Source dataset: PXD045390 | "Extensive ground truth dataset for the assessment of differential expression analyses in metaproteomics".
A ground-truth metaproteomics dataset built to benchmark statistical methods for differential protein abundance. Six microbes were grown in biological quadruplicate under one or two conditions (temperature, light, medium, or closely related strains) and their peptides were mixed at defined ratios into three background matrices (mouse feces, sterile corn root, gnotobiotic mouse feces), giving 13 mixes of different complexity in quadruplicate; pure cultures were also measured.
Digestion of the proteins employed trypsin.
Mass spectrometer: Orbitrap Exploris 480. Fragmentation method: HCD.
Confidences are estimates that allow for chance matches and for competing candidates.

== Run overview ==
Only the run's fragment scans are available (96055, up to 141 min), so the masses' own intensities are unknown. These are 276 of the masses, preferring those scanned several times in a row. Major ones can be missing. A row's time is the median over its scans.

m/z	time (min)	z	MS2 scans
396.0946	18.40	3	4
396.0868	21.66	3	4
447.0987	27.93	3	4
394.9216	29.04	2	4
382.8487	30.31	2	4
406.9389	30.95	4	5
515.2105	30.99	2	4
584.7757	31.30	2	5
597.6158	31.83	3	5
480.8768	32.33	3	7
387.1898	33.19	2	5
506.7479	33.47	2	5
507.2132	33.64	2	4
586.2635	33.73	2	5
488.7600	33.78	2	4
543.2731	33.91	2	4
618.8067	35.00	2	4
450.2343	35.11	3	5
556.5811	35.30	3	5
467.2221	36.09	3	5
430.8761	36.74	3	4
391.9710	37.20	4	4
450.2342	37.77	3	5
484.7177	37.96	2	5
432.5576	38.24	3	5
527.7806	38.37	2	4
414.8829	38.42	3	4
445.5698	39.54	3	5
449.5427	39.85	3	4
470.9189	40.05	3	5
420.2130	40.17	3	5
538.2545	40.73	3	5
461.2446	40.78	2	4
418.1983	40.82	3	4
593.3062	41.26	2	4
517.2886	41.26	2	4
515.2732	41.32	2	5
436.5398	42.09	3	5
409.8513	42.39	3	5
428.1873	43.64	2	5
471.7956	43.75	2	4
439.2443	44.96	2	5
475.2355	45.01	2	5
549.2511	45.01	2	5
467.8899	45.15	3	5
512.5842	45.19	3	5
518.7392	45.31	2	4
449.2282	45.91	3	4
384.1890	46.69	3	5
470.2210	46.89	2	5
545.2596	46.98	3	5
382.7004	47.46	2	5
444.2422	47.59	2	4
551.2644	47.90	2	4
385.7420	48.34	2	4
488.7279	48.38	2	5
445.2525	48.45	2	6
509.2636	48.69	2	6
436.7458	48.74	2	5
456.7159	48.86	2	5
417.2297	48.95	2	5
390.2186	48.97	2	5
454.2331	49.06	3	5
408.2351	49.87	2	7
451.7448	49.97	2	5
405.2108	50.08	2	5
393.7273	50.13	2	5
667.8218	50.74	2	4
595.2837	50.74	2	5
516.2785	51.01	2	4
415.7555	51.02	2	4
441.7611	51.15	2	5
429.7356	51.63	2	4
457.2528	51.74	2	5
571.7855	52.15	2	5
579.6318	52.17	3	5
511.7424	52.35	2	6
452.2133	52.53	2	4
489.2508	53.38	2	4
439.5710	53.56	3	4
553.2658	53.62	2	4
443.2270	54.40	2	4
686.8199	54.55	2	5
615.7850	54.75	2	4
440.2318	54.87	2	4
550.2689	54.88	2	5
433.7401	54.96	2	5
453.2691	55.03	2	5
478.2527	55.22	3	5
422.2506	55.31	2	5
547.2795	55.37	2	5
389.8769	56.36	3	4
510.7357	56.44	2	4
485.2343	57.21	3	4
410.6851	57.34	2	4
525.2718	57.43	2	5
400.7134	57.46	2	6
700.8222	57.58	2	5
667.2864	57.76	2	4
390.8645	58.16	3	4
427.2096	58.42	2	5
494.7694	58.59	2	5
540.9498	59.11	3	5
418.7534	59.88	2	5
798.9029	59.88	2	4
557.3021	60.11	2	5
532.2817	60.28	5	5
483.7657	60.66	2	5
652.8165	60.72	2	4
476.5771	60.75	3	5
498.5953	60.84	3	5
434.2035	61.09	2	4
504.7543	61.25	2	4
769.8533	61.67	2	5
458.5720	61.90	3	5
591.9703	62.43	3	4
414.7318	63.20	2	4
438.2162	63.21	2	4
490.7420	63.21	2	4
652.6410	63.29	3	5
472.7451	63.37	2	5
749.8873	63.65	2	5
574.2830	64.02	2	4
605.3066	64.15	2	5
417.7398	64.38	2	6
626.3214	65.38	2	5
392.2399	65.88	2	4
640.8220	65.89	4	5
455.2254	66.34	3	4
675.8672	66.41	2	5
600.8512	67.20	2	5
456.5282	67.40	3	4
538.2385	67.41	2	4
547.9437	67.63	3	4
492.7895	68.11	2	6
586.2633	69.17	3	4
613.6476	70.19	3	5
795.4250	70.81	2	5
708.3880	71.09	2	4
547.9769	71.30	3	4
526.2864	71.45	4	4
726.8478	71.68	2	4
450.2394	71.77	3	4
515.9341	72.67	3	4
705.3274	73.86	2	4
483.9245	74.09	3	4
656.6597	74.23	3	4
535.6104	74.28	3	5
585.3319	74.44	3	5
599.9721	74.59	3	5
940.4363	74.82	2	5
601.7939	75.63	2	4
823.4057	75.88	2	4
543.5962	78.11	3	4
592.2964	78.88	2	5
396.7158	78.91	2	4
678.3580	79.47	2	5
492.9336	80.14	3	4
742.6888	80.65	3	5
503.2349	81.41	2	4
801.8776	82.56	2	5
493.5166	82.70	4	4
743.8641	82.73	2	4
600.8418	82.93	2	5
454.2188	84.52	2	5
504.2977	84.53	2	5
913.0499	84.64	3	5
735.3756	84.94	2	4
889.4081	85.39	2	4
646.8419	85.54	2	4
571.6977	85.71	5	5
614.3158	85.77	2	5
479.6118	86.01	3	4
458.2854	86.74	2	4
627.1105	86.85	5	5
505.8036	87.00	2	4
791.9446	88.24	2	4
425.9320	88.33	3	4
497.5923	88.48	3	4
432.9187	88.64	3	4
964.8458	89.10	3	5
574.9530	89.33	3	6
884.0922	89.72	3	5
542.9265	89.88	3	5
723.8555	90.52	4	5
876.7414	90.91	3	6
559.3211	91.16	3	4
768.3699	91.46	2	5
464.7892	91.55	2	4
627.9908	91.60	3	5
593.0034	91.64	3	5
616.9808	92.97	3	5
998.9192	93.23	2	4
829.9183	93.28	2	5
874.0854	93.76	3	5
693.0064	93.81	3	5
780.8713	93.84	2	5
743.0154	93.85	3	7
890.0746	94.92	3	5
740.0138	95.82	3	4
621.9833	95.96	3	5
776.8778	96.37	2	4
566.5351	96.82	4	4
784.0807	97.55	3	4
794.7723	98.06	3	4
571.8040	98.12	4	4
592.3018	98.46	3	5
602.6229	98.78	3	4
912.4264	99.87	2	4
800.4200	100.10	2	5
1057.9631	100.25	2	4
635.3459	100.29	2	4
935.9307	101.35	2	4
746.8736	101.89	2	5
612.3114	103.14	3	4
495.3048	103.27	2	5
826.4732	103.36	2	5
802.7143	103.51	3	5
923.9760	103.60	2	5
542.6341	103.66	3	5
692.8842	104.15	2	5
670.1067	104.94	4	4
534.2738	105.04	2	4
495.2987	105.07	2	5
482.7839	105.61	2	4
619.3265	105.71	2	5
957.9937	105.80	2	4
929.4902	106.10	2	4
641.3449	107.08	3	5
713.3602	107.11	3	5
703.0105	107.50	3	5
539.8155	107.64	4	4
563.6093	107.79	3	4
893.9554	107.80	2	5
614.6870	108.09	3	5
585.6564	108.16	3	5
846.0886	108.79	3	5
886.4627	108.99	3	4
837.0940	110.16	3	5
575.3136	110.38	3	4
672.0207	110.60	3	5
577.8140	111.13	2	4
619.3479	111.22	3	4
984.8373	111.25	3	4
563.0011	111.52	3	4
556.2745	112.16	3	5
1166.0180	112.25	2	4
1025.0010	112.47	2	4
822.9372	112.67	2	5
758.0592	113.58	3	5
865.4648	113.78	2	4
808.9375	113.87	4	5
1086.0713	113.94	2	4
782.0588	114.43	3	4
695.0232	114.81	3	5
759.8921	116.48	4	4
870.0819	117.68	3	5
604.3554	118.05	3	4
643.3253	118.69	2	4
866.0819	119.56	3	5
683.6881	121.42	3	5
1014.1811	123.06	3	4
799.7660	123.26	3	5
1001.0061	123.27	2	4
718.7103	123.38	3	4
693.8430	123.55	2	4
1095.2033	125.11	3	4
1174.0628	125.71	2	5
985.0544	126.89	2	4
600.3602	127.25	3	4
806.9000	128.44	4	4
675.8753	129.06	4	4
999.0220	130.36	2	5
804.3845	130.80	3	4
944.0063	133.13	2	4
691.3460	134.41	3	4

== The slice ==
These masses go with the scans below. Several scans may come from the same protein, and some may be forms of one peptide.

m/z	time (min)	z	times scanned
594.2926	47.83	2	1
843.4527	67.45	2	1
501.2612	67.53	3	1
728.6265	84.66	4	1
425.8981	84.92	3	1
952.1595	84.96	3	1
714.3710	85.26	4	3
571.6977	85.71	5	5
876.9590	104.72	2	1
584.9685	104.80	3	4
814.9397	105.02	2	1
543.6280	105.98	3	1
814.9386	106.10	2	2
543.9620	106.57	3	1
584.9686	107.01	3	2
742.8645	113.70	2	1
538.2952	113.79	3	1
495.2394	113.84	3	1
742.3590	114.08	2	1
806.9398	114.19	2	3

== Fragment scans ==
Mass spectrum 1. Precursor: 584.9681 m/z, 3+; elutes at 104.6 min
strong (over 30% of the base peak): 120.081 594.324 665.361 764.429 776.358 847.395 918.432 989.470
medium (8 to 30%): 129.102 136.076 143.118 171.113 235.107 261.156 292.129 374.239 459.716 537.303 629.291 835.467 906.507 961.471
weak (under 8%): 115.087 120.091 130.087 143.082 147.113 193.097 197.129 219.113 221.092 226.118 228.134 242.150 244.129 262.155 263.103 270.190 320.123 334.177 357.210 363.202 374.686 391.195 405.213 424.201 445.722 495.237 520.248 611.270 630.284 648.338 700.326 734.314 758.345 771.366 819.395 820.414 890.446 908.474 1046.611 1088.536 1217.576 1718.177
Candidates:
#1 LREDDFAAAVAGYLNK, probability 0.99
Protein: Attachment-related protein (pRL90036, Q1M8K1, Rhizobium johnstonii)
Matched peaks:
- 115.087: int(AA-CO)
- 120.081: immonium F
- 129.102: y1-H2O
- 130.087: y1-NH3
- 136.076: immonium Y
- 143.082: int(AA)
- 143.118: int(AV-CO)
- 147.113: y1
- 171.113: int(AV)
- 193.097: int(GY-CO)
- 219.113: int(FA)
- 221.092: int(GY)
- 228.134: int(LN)
- 235.107: int(DF-CO)
- 242.150: int(AAV)
- 244.129: y2-NH3
- 261.156: y2
- 263.103: int(DF)
- 270.190: b2
- 292.129: int(AGY)
- 334.177: int(GYL)
- 357.210: y3-NH3
- 374.239: y3
- 391.195: int(YLN)
- 405.213: int(AGYL)
- 424.201: b7^2+
- 459.716: b8^2+
- 495.237: b9^2+
- 537.303: y4
- 594.324: y5
- 629.291: b5
- 648.338: y6-NH3
- 665.361: y6
- 758.345: b6-H2O
- 764.429: y7
- 776.358: b6
- 819.395: a7
- 820.414: y15^2+
- 835.467: y8
- 847.395: b7
- 906.507: y9
- 918.432: b8
- 961.471: a9
- 989.470: b9
- 1088.536: b10

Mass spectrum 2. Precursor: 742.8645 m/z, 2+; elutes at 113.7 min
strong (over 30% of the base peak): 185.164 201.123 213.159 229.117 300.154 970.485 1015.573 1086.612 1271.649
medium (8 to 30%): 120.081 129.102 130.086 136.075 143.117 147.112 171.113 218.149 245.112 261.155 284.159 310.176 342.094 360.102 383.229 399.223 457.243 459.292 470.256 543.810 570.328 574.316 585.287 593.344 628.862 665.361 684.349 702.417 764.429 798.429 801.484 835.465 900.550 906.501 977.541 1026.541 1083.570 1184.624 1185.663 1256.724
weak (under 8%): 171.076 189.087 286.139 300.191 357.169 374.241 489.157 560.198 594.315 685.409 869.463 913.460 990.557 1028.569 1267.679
Candidates:
#1 EDDFAAAVAGYLNK via the M+1 peak, probability 0.90
Protein: Attachment-related protein (pRL90036, Q1M8K1, Rhizobium johnstonii)
Matched peaks:
- 120.081: immonium F
- 129.102: y1-H2O
- 130.086: y1-NH3
- 136.075: immonium Y
- 147.112: y1
- 261.155: y2
- 342.094: b3-H2O
- 360.102: b3
- 374.241: y3
- 489.157: b4-H2O
- 560.198: b5-H2O
- 665.361: y6
- 764.429: y7
- 835.465: y8
- 906.501: y9
- 977.541: y10

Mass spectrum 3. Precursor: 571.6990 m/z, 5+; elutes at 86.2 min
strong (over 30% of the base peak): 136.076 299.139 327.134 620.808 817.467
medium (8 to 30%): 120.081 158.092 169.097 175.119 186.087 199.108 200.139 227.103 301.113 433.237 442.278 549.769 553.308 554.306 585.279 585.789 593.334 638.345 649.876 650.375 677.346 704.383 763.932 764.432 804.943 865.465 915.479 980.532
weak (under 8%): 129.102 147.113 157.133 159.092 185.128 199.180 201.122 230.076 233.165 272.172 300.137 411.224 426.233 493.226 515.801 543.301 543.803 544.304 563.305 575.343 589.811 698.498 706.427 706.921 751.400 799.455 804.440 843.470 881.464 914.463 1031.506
Candidates:
#1 NVGHEPHVDLAALPEPALEPAHAGSGIR, probability 0.90
Protein: Attachment-related protein (pRL90036, Q1M8K1, Rhizobium johnstonii)
Matched peaks:
- 158.092: y1-NH3
- 175.119: y1
- 411.224: int(ALPE)
- 433.237: y9^2+
- 493.226: b9^2+
- 549.769: b10^2+
- 554.306: y11^2+
- 585.279: b11^2+
- 589.811: y12^2+
- 620.808: b12^2+
- 638.345: y13^2+
- 677.346: b13^2+
- 751.400: y15^2+
- 865.465: y9
Looks chimeric with: YYLEDLTVK (2+, m/z 572.30): y1 147.113, b2 327.134, y5 575.343, y6 704.383, y7 817.467, y8 980.532

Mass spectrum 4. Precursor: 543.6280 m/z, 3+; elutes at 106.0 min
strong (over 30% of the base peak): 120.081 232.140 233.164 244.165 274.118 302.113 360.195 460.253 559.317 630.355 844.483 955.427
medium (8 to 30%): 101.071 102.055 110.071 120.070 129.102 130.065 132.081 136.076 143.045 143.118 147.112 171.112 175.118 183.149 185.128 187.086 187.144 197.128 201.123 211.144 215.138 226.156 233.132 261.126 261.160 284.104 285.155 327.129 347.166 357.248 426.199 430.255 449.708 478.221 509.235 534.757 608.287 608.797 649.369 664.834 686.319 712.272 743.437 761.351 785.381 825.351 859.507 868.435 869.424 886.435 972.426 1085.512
Candidates:
#1 M[+15.9949]IVPNDVTIAVIDGR, probability 0.99
Protein: Attachment-related protein (pRL90036, Q1M8K1, Rhizobium johnstonii)
Matched peaks:
- 175.118: y1
- 197.128: b2-CH4SO
- 232.140: y2
- 233.132: a2
- 261.126: b2
- 327.129: int(PND)
- 347.166: y3
- 360.195: b3
- 426.199: int(VPND)
- 460.253: y4
- 559.317: y5
- 630.355: y6
- 686.319: b6
- 743.437: y7
- 785.381: b7
- 844.483: y8
- 868.435: b8-H2O
- 886.435: b8
Looks chimeric with: DWLFIGHDC[+57.0215]ELPK (3+, m/z 543.93): y1 147.112, y2 244.165, b2 302.113, y3 357.248, y6 761.351, b7 869.424, y8 955.427

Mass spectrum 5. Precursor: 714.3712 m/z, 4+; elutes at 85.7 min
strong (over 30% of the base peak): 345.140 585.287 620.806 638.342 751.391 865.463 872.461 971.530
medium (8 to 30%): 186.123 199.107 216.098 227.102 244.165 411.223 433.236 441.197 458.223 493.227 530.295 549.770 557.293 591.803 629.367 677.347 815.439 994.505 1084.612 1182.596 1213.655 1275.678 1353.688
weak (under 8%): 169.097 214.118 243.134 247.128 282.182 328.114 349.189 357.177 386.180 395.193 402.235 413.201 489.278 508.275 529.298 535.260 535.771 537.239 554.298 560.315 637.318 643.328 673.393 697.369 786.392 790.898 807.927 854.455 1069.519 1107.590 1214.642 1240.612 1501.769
The same neutral mass as scan 3, at another charge and at about the same time. The peaks in common include scan 3's b11^2+, b12^2+, b13^2+, y9, y9^2+, y11^2+, y13^2+ and y15^2+.
Candidates:
#1 NVGHEPHVDLAALPEPALEPAHAGSGIR, probability 0.99
Protein: Attachment-related protein (pRL90036, Q1M8K1, Rhizobium johnstonii)
Matched peaks:
- 169.097: int(PA)
- 186.123: a2
- 199.107: int(EP-CO)
- 214.118: b2
- 227.102: int(EP)
- 243.134: int(LE)
- 282.182: int(ALP)
- 349.189: y7^2+
- 386.180: b7^2+
- 395.193: int(PEPA)
- 411.223: int(ALPE)
- 433.236: y9^2+
- 489.278: y5
- 493.227: b9^2+
- 508.275: int(PEPAL)
- 537.239: b5
- 549.770: b10^2+
- 554.298: y11^2+
- 560.315: y6
- 585.287: b11^2+
- 620.806: b12^2+
- 637.318: int(PEPALE)
- 638.342: y13^2+
- 677.347: b13^2+
- 697.369: y7
- 751.391: y15^2+
- 807.927: y16^2+
- 865.463: y9
- 994.505: y10
- 1107.590: y11
- 1240.612: b12
- 1275.678: y13
- 1353.688: b13
- 1501.769: y15
Looks chimeric with: TNELVGWVQGTPK (2+, m/z 714.88): b2 216.098, y2 244.165, b3 345.140, y4 402.235, b4 458.223, y5 530.295, b5 557.293, y7 815.439, y8 872.461, y9 971.530, y10 1084.612, y11 1213.655

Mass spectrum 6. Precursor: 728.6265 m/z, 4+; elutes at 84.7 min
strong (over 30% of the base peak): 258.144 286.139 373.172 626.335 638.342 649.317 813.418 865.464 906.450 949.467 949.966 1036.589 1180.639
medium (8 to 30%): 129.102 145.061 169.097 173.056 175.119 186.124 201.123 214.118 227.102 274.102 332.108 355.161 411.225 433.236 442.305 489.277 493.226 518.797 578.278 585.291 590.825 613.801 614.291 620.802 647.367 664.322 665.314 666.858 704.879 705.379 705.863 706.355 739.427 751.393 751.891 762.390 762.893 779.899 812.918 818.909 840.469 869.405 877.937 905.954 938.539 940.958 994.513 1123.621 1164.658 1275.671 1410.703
Candidates:
#1 NVGH[+57.0215]EPHVDLAALPEPALEPAHAGSGIR, probability 0.15
#2 NVGHEPH[+57.0215]VDLAALPEPALEPAHAGSGIR, probability 0.15
Protein: Attachment-related protein (pRL90036, Q1M8K1, Rhizobium johnstonii), if the peptide is right
Matched peaks (top candidate):
- 175.119: y1
- 186.124: a2
- 214.118: b2
- 258.144: int(SGI)
- 411.225: int(ALPE)
- 433.236: y9^2+
- 489.277: y5
- 578.278: b10^2+
- 613.801: b11^2+
- 638.342: y13^2+
- 649.317: b12^2+
- 705.863: b13^2+
- 751.393: y15^2+
- 751.891: y15^2+ isotope
- 818.909: b15^2+
- 865.464: y9
- 994.513: y10
- 1275.671: y13
- 1410.703: b13

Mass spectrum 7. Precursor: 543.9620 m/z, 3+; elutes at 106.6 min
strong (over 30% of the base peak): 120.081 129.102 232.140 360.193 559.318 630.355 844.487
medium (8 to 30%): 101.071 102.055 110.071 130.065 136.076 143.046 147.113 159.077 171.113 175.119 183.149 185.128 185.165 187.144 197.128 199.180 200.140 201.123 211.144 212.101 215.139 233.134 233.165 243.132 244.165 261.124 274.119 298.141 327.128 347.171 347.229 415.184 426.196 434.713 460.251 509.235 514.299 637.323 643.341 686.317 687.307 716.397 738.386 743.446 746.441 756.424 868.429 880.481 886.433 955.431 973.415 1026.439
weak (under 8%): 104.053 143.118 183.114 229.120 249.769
Candidates:
#1 M[+15.9949]IVPNDVTIAVIDGR via the M+1 peak, probability 0.99
Protein: Attachment-related protein (pRL90036, Q1M8K1, Rhizobium johnstonii)
Matched peaks:
- 104.053: immonium M
- 175.119: y1
- 197.128: b2-CH4SO
- 232.140: y2
- 233.134: a2
- 261.124: b2
- 327.128: int(PND)
- 347.171: y3
- 360.193: b3
- 426.196: int(VPND)
- 460.251: y4
- 559.318: y5
- 630.355: y6
- 686.317: b6
- 743.446: y7
- 844.487: y8
- 868.429: b8-H2O
- 886.433: b8

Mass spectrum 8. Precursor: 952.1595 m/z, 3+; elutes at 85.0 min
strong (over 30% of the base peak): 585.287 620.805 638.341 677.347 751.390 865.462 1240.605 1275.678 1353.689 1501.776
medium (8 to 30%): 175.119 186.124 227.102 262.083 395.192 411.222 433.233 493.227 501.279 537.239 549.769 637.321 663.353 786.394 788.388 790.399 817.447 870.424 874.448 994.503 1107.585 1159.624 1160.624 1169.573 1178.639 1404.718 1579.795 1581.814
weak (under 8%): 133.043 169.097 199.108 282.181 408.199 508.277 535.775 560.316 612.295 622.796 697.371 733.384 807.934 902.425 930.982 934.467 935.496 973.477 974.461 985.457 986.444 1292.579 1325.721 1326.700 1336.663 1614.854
The same neutral mass as scan 5, at another charge. Recurring here: scan 5's y9^2+, y10, y11, y13, y13^2+, y15, y15^2+ and y16^2+.
Candidates:
#1 NVGHEPHVDLAALPEPALEPAHAGSGIR, probability 0.99
Protein: Attachment-related protein (pRL90036, Q1M8K1, Rhizobium johnstonii)
Matched peaks:
- 169.097: int(PA)
- 175.119: y1
- 186.124: a2
- 199.108: int(EP-CO)
- 227.102: int(EP)
- 282.181: int(ALP)
- 395.192: int(PEPA)
- 408.199: b4
- 411.222: int(ALPE)
- 433.233: y9^2+
- 493.227: b9^2+
- 508.277: int(PEPAL)
- 537.239: b5
- 549.769: b10^2+
- 560.316: y6
- 585.287: b11^2+
- 612.295: b12-NH3^2+
- 620.805: b12^2+
- 637.321: int(PEPALE)
- 638.341: y13^2+
- 677.347: b13^2+
- 697.371: y7
- 751.390: y15^2+
- 790.399: b15^2+
- 807.934: y16^2+
- 865.462: y9
- 870.424: b8
- 874.448: b17^2+
- 930.982: b18^2+
- 985.457: b9
- 994.503: y10
- 1107.585: y11
- 1159.624: y23^2+
- 1160.624: y12-H2O
- 1169.573: b11
- 1178.639: y12
- 1240.605: b12
- 1275.678: y13
- 1336.663: b13-NH3
- 1353.689: b13
- 1404.718: y14
- 1501.776: y15
- 1579.795: b15
- 1614.854: y16

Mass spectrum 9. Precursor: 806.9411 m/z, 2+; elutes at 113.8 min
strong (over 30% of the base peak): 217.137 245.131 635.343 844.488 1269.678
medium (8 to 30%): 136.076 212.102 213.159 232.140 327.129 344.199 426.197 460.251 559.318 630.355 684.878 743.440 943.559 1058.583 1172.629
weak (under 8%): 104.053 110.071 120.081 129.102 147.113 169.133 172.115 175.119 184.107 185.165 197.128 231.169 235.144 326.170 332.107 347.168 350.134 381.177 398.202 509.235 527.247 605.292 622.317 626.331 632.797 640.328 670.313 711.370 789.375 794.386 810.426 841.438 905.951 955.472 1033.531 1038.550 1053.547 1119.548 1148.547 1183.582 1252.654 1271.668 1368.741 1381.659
Relative to scan 4, this peptide measures about 15.99 Da lighter. The peaks in common include scan 4's y1, y2, y3, y4, y5, y6, y7 and y8. Moved by the same mass: that scan's b2 to 245.131, b3 to 344.199.
Candidates:
#1 MIVPNDVTIAVIDGR, probability 0.99
Protein: Attachment-related protein (pRL90036, Q1M8K1, Rhizobium johnstonii)
Matched peaks:
- 104.053: immonium M
- 169.133: int(VP-CO)
- 175.119: y1
- 184.107: int(PN-CO)
- 185.165: int(IV-CO)
- 197.128: int(VP)
- 212.102: int(PN)
- 213.159: int(IV)
- 217.137: a2
- 232.140: y2
- 245.131: b2
- 327.129: int(PND)
- 344.199: b3
- 347.168: y3
- 426.197: int(VPND)
- 460.251: y4
- 527.247: int(PNDVT)
- 559.318: y5
- 626.331: y12-H2O^2+
- 630.355: y6
- 635.343: y12^2+
- 640.328: int(PNDVTI)
- 684.878: y13^2+
- 743.440: y7
- 844.488: y8
- 943.559: y9
- 1058.583: y10
- 1172.629: y11
- 1252.654: y12-NH3
- 1269.678: y12
- 1368.741: y13

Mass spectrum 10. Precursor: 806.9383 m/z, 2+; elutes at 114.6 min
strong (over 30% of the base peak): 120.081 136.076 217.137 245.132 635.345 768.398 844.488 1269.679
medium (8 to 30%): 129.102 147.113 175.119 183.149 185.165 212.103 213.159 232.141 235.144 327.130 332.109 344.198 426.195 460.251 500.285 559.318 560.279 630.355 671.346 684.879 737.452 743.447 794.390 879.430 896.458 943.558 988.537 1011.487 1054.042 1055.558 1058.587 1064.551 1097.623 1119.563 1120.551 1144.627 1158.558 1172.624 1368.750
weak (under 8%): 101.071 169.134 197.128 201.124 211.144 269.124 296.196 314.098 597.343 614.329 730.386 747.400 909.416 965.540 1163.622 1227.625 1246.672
The same precursor as scan 9. The peaks in common include that scan's y8, y9, y10, y11, y12, y12^2+, y13 and y13^2+.
Candidates:
#1 MIVPNDVTIAVIDGR, probability 0.99
Protein: Attachment-related protein (pRL90036, Q1M8K1, Rhizobium johnstonii)
Matched peaks:
- 169.134: int(VP-CO)
- 175.119: y1
- 185.165: int(IV-CO)
- 197.128: int(VP)
- 201.124: int(VT)
- 212.103: int(PN)
- 213.159: int(IV)
- 217.137: a2
- 232.141: y2
- 245.132: b2
- 327.130: int(PND)
- 344.198: b3
- 426.195: int(VPND)
- 460.251: y4
- 559.318: y5
- 630.355: y6
- 635.345: y12^2+
- 684.879: y13^2+
- 743.447: y7
- 844.488: y8
- 943.558: y9
- 1058.587: y10
- 1172.624: y11
- 1269.679: y12
- 1368.750: y13

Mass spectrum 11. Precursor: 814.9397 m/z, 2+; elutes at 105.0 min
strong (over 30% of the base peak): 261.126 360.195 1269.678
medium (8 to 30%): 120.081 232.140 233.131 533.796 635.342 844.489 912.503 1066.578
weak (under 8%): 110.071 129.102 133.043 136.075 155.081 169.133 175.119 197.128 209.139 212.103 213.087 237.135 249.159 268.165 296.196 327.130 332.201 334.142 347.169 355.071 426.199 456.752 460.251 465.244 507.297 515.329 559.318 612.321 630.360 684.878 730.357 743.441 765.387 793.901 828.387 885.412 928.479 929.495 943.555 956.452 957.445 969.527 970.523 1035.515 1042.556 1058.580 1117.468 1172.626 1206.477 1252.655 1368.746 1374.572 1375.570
The same neutral mass as scan 4, at another charge. Shared peaks include scan 4's y1, y2, y3, y4, y5, y6, y7 and y8.
Candidates:
#1 M[+15.9949]IVPNDVTIAVIDGR, probability 0.99
Protein: Attachment-related protein (pRL90036, Q1M8K1, Rhizobium johnstonii)
Matched peaks:
- 175.119: y1
- 197.128: b2-CH4SO
- 212.103: int(PN)
- 232.140: y2
- 233.131: a2
- 261.126: b2
- 296.196: b3-CH4SO
- 327.130: int(PND)
- 332.201: a3
- 347.169: y3
- 360.195: b3
- 426.199: int(VPND)
- 460.251: y4
- 559.318: y5
- 630.360: y6
- 635.342: y12^2+
- 684.878: y13^2+
- 743.441: y7
- 844.489: y8
- 943.555: y9
- 1058.580: y10
- 1172.626: y11
- 1252.655: y12-NH3
- 1269.678: y12
- 1368.746: y13
Looks chimeric with: HVDIFTDGAC[+57.0215]SGNPGPGGWGAVLR (3+, m/z 814.05): b2 237.135, b4 465.244, y5 515.329, b7 828.387, b8 885.412, y9 912.503, b9 956.452, y10 969.527, y11 1066.578, b13 1374.572

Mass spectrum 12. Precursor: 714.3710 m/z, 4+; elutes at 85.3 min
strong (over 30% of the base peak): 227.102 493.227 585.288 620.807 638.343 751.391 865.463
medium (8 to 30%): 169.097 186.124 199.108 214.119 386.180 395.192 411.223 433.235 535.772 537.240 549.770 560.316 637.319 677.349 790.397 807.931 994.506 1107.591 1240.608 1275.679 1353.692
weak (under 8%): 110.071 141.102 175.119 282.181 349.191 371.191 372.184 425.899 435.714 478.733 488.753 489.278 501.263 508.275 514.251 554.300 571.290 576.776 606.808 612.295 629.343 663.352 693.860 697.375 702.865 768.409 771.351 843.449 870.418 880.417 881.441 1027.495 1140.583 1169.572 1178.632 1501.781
The same precursor as scan 5 and at about the same time. Recurring here: scan 5's y10, y11, y11^2+, y13, y13^2+, y15, y15^2+ and y16^2+.
Candidates:
#1 NVGHEPHVDLAALPEPALEPAHAGSGIR, probability 0.99
Protein: Attachment-related protein (pRL90036, Q1M8K1, Rhizobium johnstonii)
Matched peaks:
- 110.071: immonium H
- 141.102: int(PA-CO)
- 169.097: int(PA)
- 175.119: y1
- 186.124: a2
- 199.108: int(EP-CO)
- 214.119: b2
- 227.102: int(EP)
- 282.181: int(ALP)
- 349.191: y7^2+
- 371.191: int(DLAA)
- 386.180: b7^2+
- 395.192: int(PEPA)
- 411.223: int(ALPE)
- 425.899: y13^3+
- 433.235: y9^2+
- 435.714: b8^2+
- 488.753: y10-H2O^2+
- 489.278: y5
- 493.227: b9^2+
- 501.263: y15^3+
- 508.275: int(PEPAL)
- 537.240: b5
- 549.770: b10^2+
- 554.300: y11^2+
- 560.316: y6
- 576.776: b11-NH3^2+
- 585.288: b11^2+
- 612.295: b12-NH3^2+
- 620.807: b12^2+
- 629.343: y13-H2O^2+
- 637.319: int(PEPALE)
- 638.343: y13^2+
- 677.349: b13^2+
- 693.860: y14-H2O^2+
- 697.375: y7
- 702.865: y14^2+
- 751.391: y15^2+
- 768.409: y8
- 771.351: b7
- 790.397: b15^2+
- 807.931: y16^2+
- 843.449: y17^2+
- 865.463: y9
- 870.418: b8
- 994.506: y10
- 1107.591: y11
- 1169.572: b11
- 1178.632: y12
- 1240.608: b12
- 1275.679: y13
- 1353.692: b13
- 1501.781: y15

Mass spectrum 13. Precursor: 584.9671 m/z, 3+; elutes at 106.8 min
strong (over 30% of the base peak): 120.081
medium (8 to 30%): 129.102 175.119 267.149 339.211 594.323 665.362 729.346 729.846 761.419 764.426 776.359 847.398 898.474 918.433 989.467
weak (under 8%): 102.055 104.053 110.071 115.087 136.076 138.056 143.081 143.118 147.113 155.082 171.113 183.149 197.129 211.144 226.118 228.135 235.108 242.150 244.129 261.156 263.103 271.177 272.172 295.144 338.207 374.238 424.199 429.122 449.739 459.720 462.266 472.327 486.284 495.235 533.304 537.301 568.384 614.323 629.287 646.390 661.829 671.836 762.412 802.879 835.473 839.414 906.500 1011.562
The same precursor as scan 1, but 2 min later. Shared peaks include scan 1's y2, y3, y4, y5, y6, y7, y8 and y9.
Candidates:
#1 LREDDFAAAVAGYLNK, probability 0.99
Protein: Attachment-related protein (pRL90036, Q1M8K1, Rhizobium johnstonii)
Matched peaks:
- 102.055: immonium E
- 115.087: int(AA-CO)
- 120.081: immonium F
- 129.102: y1-H2O
- 136.076: immonium Y
- 143.081: int(AA)
- 143.118: int(AV-CO)
- 147.113: y1
- 171.113: int(AV)
- 228.135: int(LN)
- 235.108: int(DF-CO)
- 242.150: int(AAV)
- 244.129: y2-NH3
- 261.156: y2
- 263.103: int(DF)
- 374.238: y3
- 424.199: b7^2+
- 459.720: b8^2+
- 495.235: b9^2+
- 537.301: y4
- 594.323: y5
- 629.287: b5
- 665.362: y6
- 764.426: y7
- 776.359: b6
- 835.473: y8
- 847.398: b7
- 906.500: y9
- 918.433: b8
- 989.467: b9
Looks chimeric with: FFDDSELHDLASSIR (3+, m/z 584.61): y1 175.119, b2 295.144, y4 462.266, y5 533.304, y6 646.390, y7 761.419, y8 898.474, y9 1011.562

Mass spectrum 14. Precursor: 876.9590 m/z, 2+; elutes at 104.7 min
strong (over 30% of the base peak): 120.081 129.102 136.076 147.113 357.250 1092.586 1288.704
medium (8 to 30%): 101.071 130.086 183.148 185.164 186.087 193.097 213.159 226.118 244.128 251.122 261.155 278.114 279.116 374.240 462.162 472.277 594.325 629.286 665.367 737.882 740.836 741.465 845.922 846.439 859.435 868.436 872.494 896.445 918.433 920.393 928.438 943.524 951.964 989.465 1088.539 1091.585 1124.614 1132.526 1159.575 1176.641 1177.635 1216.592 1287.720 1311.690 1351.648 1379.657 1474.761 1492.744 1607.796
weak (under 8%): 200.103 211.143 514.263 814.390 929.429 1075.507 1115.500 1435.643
The same neutral mass as scan 1, in a different charge state and at about the same time. The peaks in common include scan 1's b8, b9, b10, y1, y2, y3, y5 and y6.
Candidates:
#1 LREDDFAAAVAGYLNK, probability 0.90
Protein: Attachment-related protein (pRL90036, Q1M8K1, Rhizobium johnstonii)
Matched peaks:
- 120.081: immonium F
- 129.102: y1-H2O
- 130.086: y1-NH3
- 136.076: immonium Y
- 147.113: y1
- 244.128: y2-NH3
- 261.155: y2
- 374.240: y3
- 514.263: b4
- 594.325: y5
- 629.286: b5
- 665.367: y6
- 868.436: p-NH3^2+
- 918.433: b8
- 989.465: b9
- 1088.539: b10
- 1124.614: y11
- 1159.575: b11
- 1216.592: b12
- 1379.657: b13
- 1492.744: b14

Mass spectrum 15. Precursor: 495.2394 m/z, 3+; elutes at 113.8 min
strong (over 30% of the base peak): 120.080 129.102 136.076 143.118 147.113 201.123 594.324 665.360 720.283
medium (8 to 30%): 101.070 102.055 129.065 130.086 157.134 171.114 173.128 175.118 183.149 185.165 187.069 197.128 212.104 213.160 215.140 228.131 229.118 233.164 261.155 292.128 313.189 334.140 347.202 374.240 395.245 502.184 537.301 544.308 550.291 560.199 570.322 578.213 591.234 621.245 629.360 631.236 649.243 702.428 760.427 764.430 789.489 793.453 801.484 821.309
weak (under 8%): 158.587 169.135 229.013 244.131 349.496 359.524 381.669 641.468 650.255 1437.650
Relative to scan 13, this peptide measures about 269.18 Da lighter. Recurring here: scan 13's y1, y2, y3, y4, y5, y6 and y7. Shifted by that mass: that scan's b7 to 578.213 (b5 here), b8 to 649.243 (b6 here), b9 to 720.283 (b7 here).
Candidates:
#1 EDDFAAAVAGYLNK, probability 0.99
Protein: Attachment-related protein (pRL90036, Q1M8K1, Rhizobium johnstonii)
Matched peaks:
- 101.070: int(AG-CO)
- 102.055: a1
- 120.080: immonium F
- 129.065: int(AG)
- 129.102: y1-H2O
- 130.086: y1-NH3
- 136.076: immonium Y
- 143.118: int(AV-CO)
- 147.113: y1
- 171.114: int(AV)
- 244.131: y2-NH3
- 261.155: y2
- 292.128: int(AGY)
- 313.189: int(AAAV)
- 334.140: int(DFA)
- 374.240: y3
- 537.301: y4
- 560.199: b5-H2O
- 578.213: b5
- 594.324: y5
- 631.236: b6-H2O
- 649.243: b6
- 665.360: y6
- 720.283: b7
- 764.430: y7

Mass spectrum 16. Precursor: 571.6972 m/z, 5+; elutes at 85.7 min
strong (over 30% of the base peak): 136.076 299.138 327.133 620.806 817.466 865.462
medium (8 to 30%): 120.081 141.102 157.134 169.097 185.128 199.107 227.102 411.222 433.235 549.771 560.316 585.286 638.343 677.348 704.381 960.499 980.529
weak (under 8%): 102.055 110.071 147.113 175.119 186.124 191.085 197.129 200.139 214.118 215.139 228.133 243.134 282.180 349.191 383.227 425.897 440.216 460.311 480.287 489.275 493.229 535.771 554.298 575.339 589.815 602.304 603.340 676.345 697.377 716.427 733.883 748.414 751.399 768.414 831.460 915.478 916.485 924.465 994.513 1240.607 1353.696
Same neutral mass as scan 12, at another charge and at about the same time. The peaks in common include that scan's y8, y9, y9^2+, y10, y11^2+, y13^2+, y13^3+ and y15^2+.
Candidates:
#1 NVGHEPHVDLAALPEPALEPAHAGSGIR, probability 0.99
Protein: Attachment-related protein (pRL90036, Q1M8K1, Rhizobium johnstonii)
Matched peaks:
- 102.055: immonium E
- 110.071: immonium H
- 175.119: y1
- 186.124: a2
- 214.118: b2
- 282.180: int(ALP)
- 349.191: y7^2+
- 411.222: int(ALPE)
- 425.897: y13^3+
- 433.235: y9^2+
- 489.275: y5
- 493.229: b9^2+
- 549.771: b10^2+
- 554.298: y11^2+
- 560.316: y6
- 585.286: b11^2+
- 589.815: y12^2+
- 620.806: b12^2+
- 638.343: y13^2+
- 677.348: b13^2+
- 697.377: y7
- 751.399: y15^2+
- 768.414: y8
- 865.462: y9
- 994.513: y10
- 1240.607: b12
- 1353.696: b13
Looks chimeric with: YYLEDLTVK (2+, m/z 572.30): y1 147.113, b2 327.133, b3 440.216, y4 460.311, y5 575.339, y6 704.381, y7 817.466, y8 980.529

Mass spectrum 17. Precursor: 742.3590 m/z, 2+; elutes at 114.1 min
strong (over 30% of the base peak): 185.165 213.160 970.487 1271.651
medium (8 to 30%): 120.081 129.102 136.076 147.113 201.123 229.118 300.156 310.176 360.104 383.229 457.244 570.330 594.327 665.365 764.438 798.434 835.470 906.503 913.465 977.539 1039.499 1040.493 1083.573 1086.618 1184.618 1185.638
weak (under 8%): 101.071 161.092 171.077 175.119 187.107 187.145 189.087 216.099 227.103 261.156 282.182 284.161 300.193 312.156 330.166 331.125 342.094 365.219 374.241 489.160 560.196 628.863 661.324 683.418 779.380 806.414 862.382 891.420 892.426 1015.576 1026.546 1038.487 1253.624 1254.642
Same neutral mass as scan 15, in a different charge state and at about the same time. Shared peaks include that scan's y1, y2, y3, y5, y6 and y7.
Candidates:
#1 EDDFAAAVAGYLNK, probability 0.99
Protein: Attachment-related protein (pRL90036, Q1M8K1, Rhizobium johnstonii)
Matched peaks:
- 120.081: immonium F
- 129.102: y1-H2O
- 136.076: immonium Y
- 147.113: y1
- 261.156: y2
- 342.094: b3-H2O
- 360.104: b3
- 374.241: y3
- 489.160: b4-H2O
- 560.196: b5-H2O
- 594.327: y5
- 665.365: y6
- 764.438: y7
- 835.470: y8
- 906.503: y9
- 977.539: y10
Looks chimeric with: LVSTLGDDILFYK (2+, m/z 742.40): b2 213.160, b3 300.193, y2 310.176, y3 457.244, y4 570.330, y5 683.418, y7 913.465, y8 970.487, y9 1083.573, y10 1184.618, y11 1271.651

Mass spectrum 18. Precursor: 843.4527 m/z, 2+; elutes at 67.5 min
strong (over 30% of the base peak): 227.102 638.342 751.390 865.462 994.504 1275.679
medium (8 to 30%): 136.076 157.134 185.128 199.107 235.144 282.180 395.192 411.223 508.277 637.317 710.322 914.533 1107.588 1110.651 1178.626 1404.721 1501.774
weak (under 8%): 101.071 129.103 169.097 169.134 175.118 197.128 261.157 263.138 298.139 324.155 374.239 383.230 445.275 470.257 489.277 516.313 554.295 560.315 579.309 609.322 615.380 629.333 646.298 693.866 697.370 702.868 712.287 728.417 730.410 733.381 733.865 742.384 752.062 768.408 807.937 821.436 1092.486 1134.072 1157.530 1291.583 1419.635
Against scan 16, this peptide measures about 1168.56 Da lighter. The peaks in common include that scan's y6, y7, y8, y9, y10, y11^2+, y13^2+ and y15^2+.
Candidates:
#1 ALPEPALEPAHAGSGIR, probability 0.99
Protein: Attachment-related protein (pRL90036, Q1M8K1, Rhizobium johnstonii)
Matched peaks:
- 157.134: a2
- 169.097: int(PA)
- 175.118: y1
- 185.128: b2
- 199.107: int(PE-CO)
- 227.102: int(PE)
- 282.180: b3
- 298.139: int(EPA)
- 324.155: int(PEP)
- 383.230: a4
- 395.192: int(PEPA)
- 411.223: b4
- 489.277: y5
- 508.277: b5
- 554.295: y11^2+
- 560.315: y6
- 579.309: b6
- 629.333: y13-H2O^2+
- 637.317: int(PEPALE)
- 638.342: y13^2+
- 697.370: y7
- 702.868: y14^2+
- 742.384: y15-H2O^2+
- 751.390: y15^2+
- 768.408: y8
- 807.937: y16^2+
- 821.436: b8
- 865.462: y9
- 994.504: y10
- 1107.588: y11
- 1178.626: y12
- 1275.679: y13
- 1404.721: y14
- 1501.774: y15

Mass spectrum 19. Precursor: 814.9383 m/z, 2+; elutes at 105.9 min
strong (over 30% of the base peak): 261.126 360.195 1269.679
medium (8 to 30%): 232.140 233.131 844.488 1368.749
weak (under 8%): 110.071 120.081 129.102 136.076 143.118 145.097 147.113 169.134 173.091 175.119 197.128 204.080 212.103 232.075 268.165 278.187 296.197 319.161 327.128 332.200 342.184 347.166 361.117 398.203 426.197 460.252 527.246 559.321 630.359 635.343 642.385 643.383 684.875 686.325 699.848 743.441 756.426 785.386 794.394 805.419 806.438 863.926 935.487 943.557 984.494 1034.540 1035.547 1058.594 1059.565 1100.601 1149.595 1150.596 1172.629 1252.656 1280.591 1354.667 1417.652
Same neutral mass as scan 4, in a different charge state and at about the same time. Recurring here: scan 4's y1, y2, y3, y4, y5, y6, y7 and y8.
Candidates:
#1 M[+15.9949]IVPNDVTIAVIDGR, probability 0.99
Protein: Attachment-related protein (pRL90036, Q1M8K1, Rhizobium johnstonii)
Matched peaks:
- 175.119: y1
- 197.128: b2-CH4SO
- 212.103: int(PN)
- 232.140: y2
- 233.131: a2
- 261.126: b2
- 296.197: b3-CH4SO
- 327.128: int(PND)
- 332.200: a3
- 342.184: b3-H2O
- 347.166: y3
- 360.195: b3
- 426.197: int(VPND)
- 460.252: y4
- 527.246: int(PNDVT)
- 559.321: y5
- 630.359: y6
- 635.343: y12^2+
- 684.875: y13^2+
- 743.441: y7
- 785.386: b7
- 844.488: y8
- 943.557: y9
- 1172.629: y11
- 1252.656: y12-NH3
- 1269.679: y12
- 1368.749: y13

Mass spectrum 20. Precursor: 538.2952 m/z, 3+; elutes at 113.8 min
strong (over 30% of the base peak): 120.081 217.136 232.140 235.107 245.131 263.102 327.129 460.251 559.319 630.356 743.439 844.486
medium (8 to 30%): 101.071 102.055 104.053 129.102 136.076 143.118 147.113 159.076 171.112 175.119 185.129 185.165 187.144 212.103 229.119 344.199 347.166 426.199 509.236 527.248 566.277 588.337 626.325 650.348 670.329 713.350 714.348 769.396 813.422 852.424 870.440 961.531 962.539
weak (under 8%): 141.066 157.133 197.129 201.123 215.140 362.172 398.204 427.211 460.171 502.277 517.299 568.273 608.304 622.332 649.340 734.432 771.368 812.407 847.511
Same neutral mass as scan 10, in a different charge state. Recurring here: that scan's b3, y1, y2, y4, y5, y6, y7 and y8.
Candidates:
#1 MIVPNDVTIAVIDGR, probability 0.99
Protein: Attachment-related protein (pRL90036, Q1M8K1, Rhizobium johnstonii)
Matched peaks:
- 104.053: immonium M
- 143.118: int(AV-CO)
- 157.133: int(IA-CO)
- 171.112: int(AV)
- 175.119: y1
- 185.129: int(IA)
- 187.144: int(TI-CO)
- 197.129: int(VP)
- 201.123: int(VT)
- 212.103: int(PN)
- 215.140: int(TI)
- 217.136: a2
- 229.119: int(ID)
- 232.140: y2
- 245.131: b2
- 327.129: int(PND)
- 344.199: b3
- 347.166: y3
- 426.199: int(VPND)
- 460.251: y4
- 527.248: int(PNDVT)
- 559.319: y5
- 630.356: y6
- 670.329: b6
- 743.439: y7
- 769.396: b7
- 844.486: y8
- 852.424: b8-H2O
- 870.440: b8
Looks chimeric with: DFVFPM[+15.9949]FR (2+, m/z 537.76): b2 263.102, b3 362.172, b4 509.236, y4 566.277, y6 812.407

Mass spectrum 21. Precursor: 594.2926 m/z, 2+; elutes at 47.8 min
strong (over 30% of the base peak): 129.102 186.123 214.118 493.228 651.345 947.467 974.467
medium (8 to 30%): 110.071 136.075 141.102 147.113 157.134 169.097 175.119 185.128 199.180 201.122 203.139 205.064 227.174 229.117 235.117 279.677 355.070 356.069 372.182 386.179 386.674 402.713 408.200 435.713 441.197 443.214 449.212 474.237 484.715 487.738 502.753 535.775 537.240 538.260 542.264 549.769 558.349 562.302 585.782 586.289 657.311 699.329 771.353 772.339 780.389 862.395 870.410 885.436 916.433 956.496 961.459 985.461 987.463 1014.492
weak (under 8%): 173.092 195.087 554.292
Relative to scan 16, the neutral mass is about 1666.88 Da lighter. The peaks in common include that scan's b2, b9^2+ and b10^2+.
Candidates:
#1 NVGHEPHVDLA, probability 0.99
Protein: Attachment-related protein (pRL90036, Q1M8K1, Rhizobium johnstonii)
Matched peaks:
- 110.071: immonium H
- 185.128: y2-H2O
- 186.123: a2
- 195.087: int(GH)
- 201.122: int(DL-CO)
- 203.139: y2
- 214.118: b2
- 229.117: int(DL)
- 235.117: int(PH)
- 386.179: b7^2+
- 408.200: b4
- 435.713: b8^2+
- 449.212: int(PHVD)
- 484.715: b9-NH3^2+
- 487.738: y9^2+
- 493.228: b9^2+
- 537.240: b5
- 549.769: b10^2+
- 554.292: y5
- 585.782: p-NH3^2+
- 586.289: p-NH3^2+ isotope
- 651.345: y6
- 771.353: b7
- 780.389: y7
- 974.467: y9

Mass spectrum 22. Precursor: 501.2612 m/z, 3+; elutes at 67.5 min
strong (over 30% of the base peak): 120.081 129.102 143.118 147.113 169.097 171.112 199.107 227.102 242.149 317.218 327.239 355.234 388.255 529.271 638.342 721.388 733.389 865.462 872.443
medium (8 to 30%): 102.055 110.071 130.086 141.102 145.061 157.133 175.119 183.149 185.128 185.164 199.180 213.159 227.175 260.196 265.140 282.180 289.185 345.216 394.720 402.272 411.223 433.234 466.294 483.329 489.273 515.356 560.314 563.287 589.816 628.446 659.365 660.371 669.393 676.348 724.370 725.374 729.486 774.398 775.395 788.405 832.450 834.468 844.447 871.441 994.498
Compared with scan 18, the neutral mass is about 184.13 Da lighter. The peaks in common include that scan's y1, y5, y6, y9, y10 and y13^2+.
Candidates:
#1 PEPALEPAHAGSGIR, probability 0.95
Protein: Attachment-related protein (pRL90036, Q1M8K1, Rhizobium johnstonii)
Matched peaks:
- 102.055: immonium E
- 110.071: immonium H
- 175.119: y1
- 199.107: a2
- 227.102: b2
- 433.234: y9^2+
- 489.273: y5
- 560.314: y6
- 589.816: y12^2+
- 638.342: y13^2+
- 865.462: y9
- 994.498: y10

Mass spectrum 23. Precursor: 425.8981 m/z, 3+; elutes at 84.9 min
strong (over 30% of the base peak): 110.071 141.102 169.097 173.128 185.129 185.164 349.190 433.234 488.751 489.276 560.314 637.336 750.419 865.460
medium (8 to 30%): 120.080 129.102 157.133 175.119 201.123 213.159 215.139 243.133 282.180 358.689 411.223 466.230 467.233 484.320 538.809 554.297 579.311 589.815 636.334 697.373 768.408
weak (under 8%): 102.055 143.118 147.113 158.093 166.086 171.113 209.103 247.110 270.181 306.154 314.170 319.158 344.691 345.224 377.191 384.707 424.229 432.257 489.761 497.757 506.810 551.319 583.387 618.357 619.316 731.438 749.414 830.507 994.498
Against scan 22, the neutral mass is about 226.09 Da lighter. Recurring here: scan 22's y1, y5, y6, y9, y9^2+, y10 and y12^2+.
Candidates:
#1 PALEPAHAGSGIR, probability 0.99
Protein: Attachment-related protein (pRL90036, Q1M8K1, Rhizobium johnstonii)
Matched peaks:
- 102.055: immonium E
- 110.071: immonium H
- 141.102: a2
- 143.118: int(GI-CO)
- 157.133: int(AL-CO)
- 158.093: y1-NH3
- 169.097: b2
- 171.113: int(GI)
- 175.119: y1
- 185.129: int(AL)
- 209.103: int(AH)
- 215.139: int(LE-CO)
- 243.133: int(LE)
- 282.180: b3
- 306.154: int(PAH)
- 314.170: int(ALE)
- 345.224: y3
- 349.190: y7^2+
- 358.689: b7^2+
- 377.191: int(PAHA)
- 384.707: y8^2+
- 411.223: b4
- 424.229: y9-H2O^2+
- 432.257: y4
- 433.234: y9^2+
- 466.230: b10^2+
- 488.751: y10-H2O^2+
- 489.276: y5
- 497.757: y10^2+
- 551.319: a6
- 554.297: y11^2+
- 560.314: y6
- 579.311: b6
- 589.815: y12^2+
- 697.373: y7
- 768.408: y8
- 865.460: y9
- 994.498: y10

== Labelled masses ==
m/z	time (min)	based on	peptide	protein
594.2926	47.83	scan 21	NVGHEPHVDLA	Attachment-related protein (Q1M8K1)
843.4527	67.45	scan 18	ALPEPALEPAHAGSGIR	Attachment-related protein (Q1M8K1)
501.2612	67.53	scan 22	PEPALEPAHAGSGIR	Attachment-related protein (Q1M8K1)
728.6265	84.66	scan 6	NVGH[+57.0215]EPHVDLAALPEPALEPAHAGSGIR (only a guess)	Attachment-related protein (Q1M8K1), if the peptide is right
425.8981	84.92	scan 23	PALEPAHAGSGIR	Attachment-related protein (Q1M8K1)
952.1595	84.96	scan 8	NVGHEPHVDLAALPEPALEPAHAGSGIR	Attachment-related protein (Q1M8K1)
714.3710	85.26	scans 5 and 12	NVGHEPHVDLAALPEPALEPAHAGSGIR	Attachment-related protein (Q1M8K1)
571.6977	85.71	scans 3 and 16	NVGHEPHVDLAALPEPALEPAHAGSGIR	Attachment-related protein (Q1M8K1)
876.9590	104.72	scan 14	LREDDFAAAVAGYLNK	Attachment-related protein (Q1M8K1)
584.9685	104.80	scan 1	LREDDFAAAVAGYLNK	Attachment-related protein (Q1M8K1)
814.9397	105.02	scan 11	M[+15.9949]IVPNDVTIAVIDGR	Attachment-related protein (Q1M8K1)
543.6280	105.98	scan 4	M[+15.9949]IVPNDVTIAVIDGR	Attachment-related protein (Q1M8K1)
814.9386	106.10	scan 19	M[+15.9949]IVPNDVTIAVIDGR	Attachment-related protein (Q1M8K1)
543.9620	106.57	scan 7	M[+15.9949]IVPNDVTIAVIDGR via the M+1 peak	Attachment-related protein (Q1M8K1)
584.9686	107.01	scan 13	LREDDFAAAVAGYLNK	Attachment-related protein (Q1M8K1)
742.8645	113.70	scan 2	EDDFAAAVAGYLNK via the M+1 peak	Attachment-related protein (Q1M8K1)
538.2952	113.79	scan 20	MIVPNDVTIAVIDGR	Attachment-related protein (Q1M8K1)
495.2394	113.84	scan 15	EDDFAAAVAGYLNK	Attachment-related protein (Q1M8K1)
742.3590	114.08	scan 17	EDDFAAAVAGYLNK	Attachment-related protein (Q1M8K1)
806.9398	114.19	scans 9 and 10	MIVPNDVTIAVIDGR	Attachment-related protein (Q1M8K1)

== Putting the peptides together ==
- Scans 1, 2, 3, 4, 5, 7, 8, 9, 10, 11, 12, 13, 14, 15, 16, 17, 18, 19, 20, 21, 22 and 23: 8 peptides of Attachment-related protein (pRL90036, Q1M8K1, Rhizobium johnstonii). These scans cover residues 1-15, 22-49 and 62-77 of its 134 residues. Scan 6 may belong here too.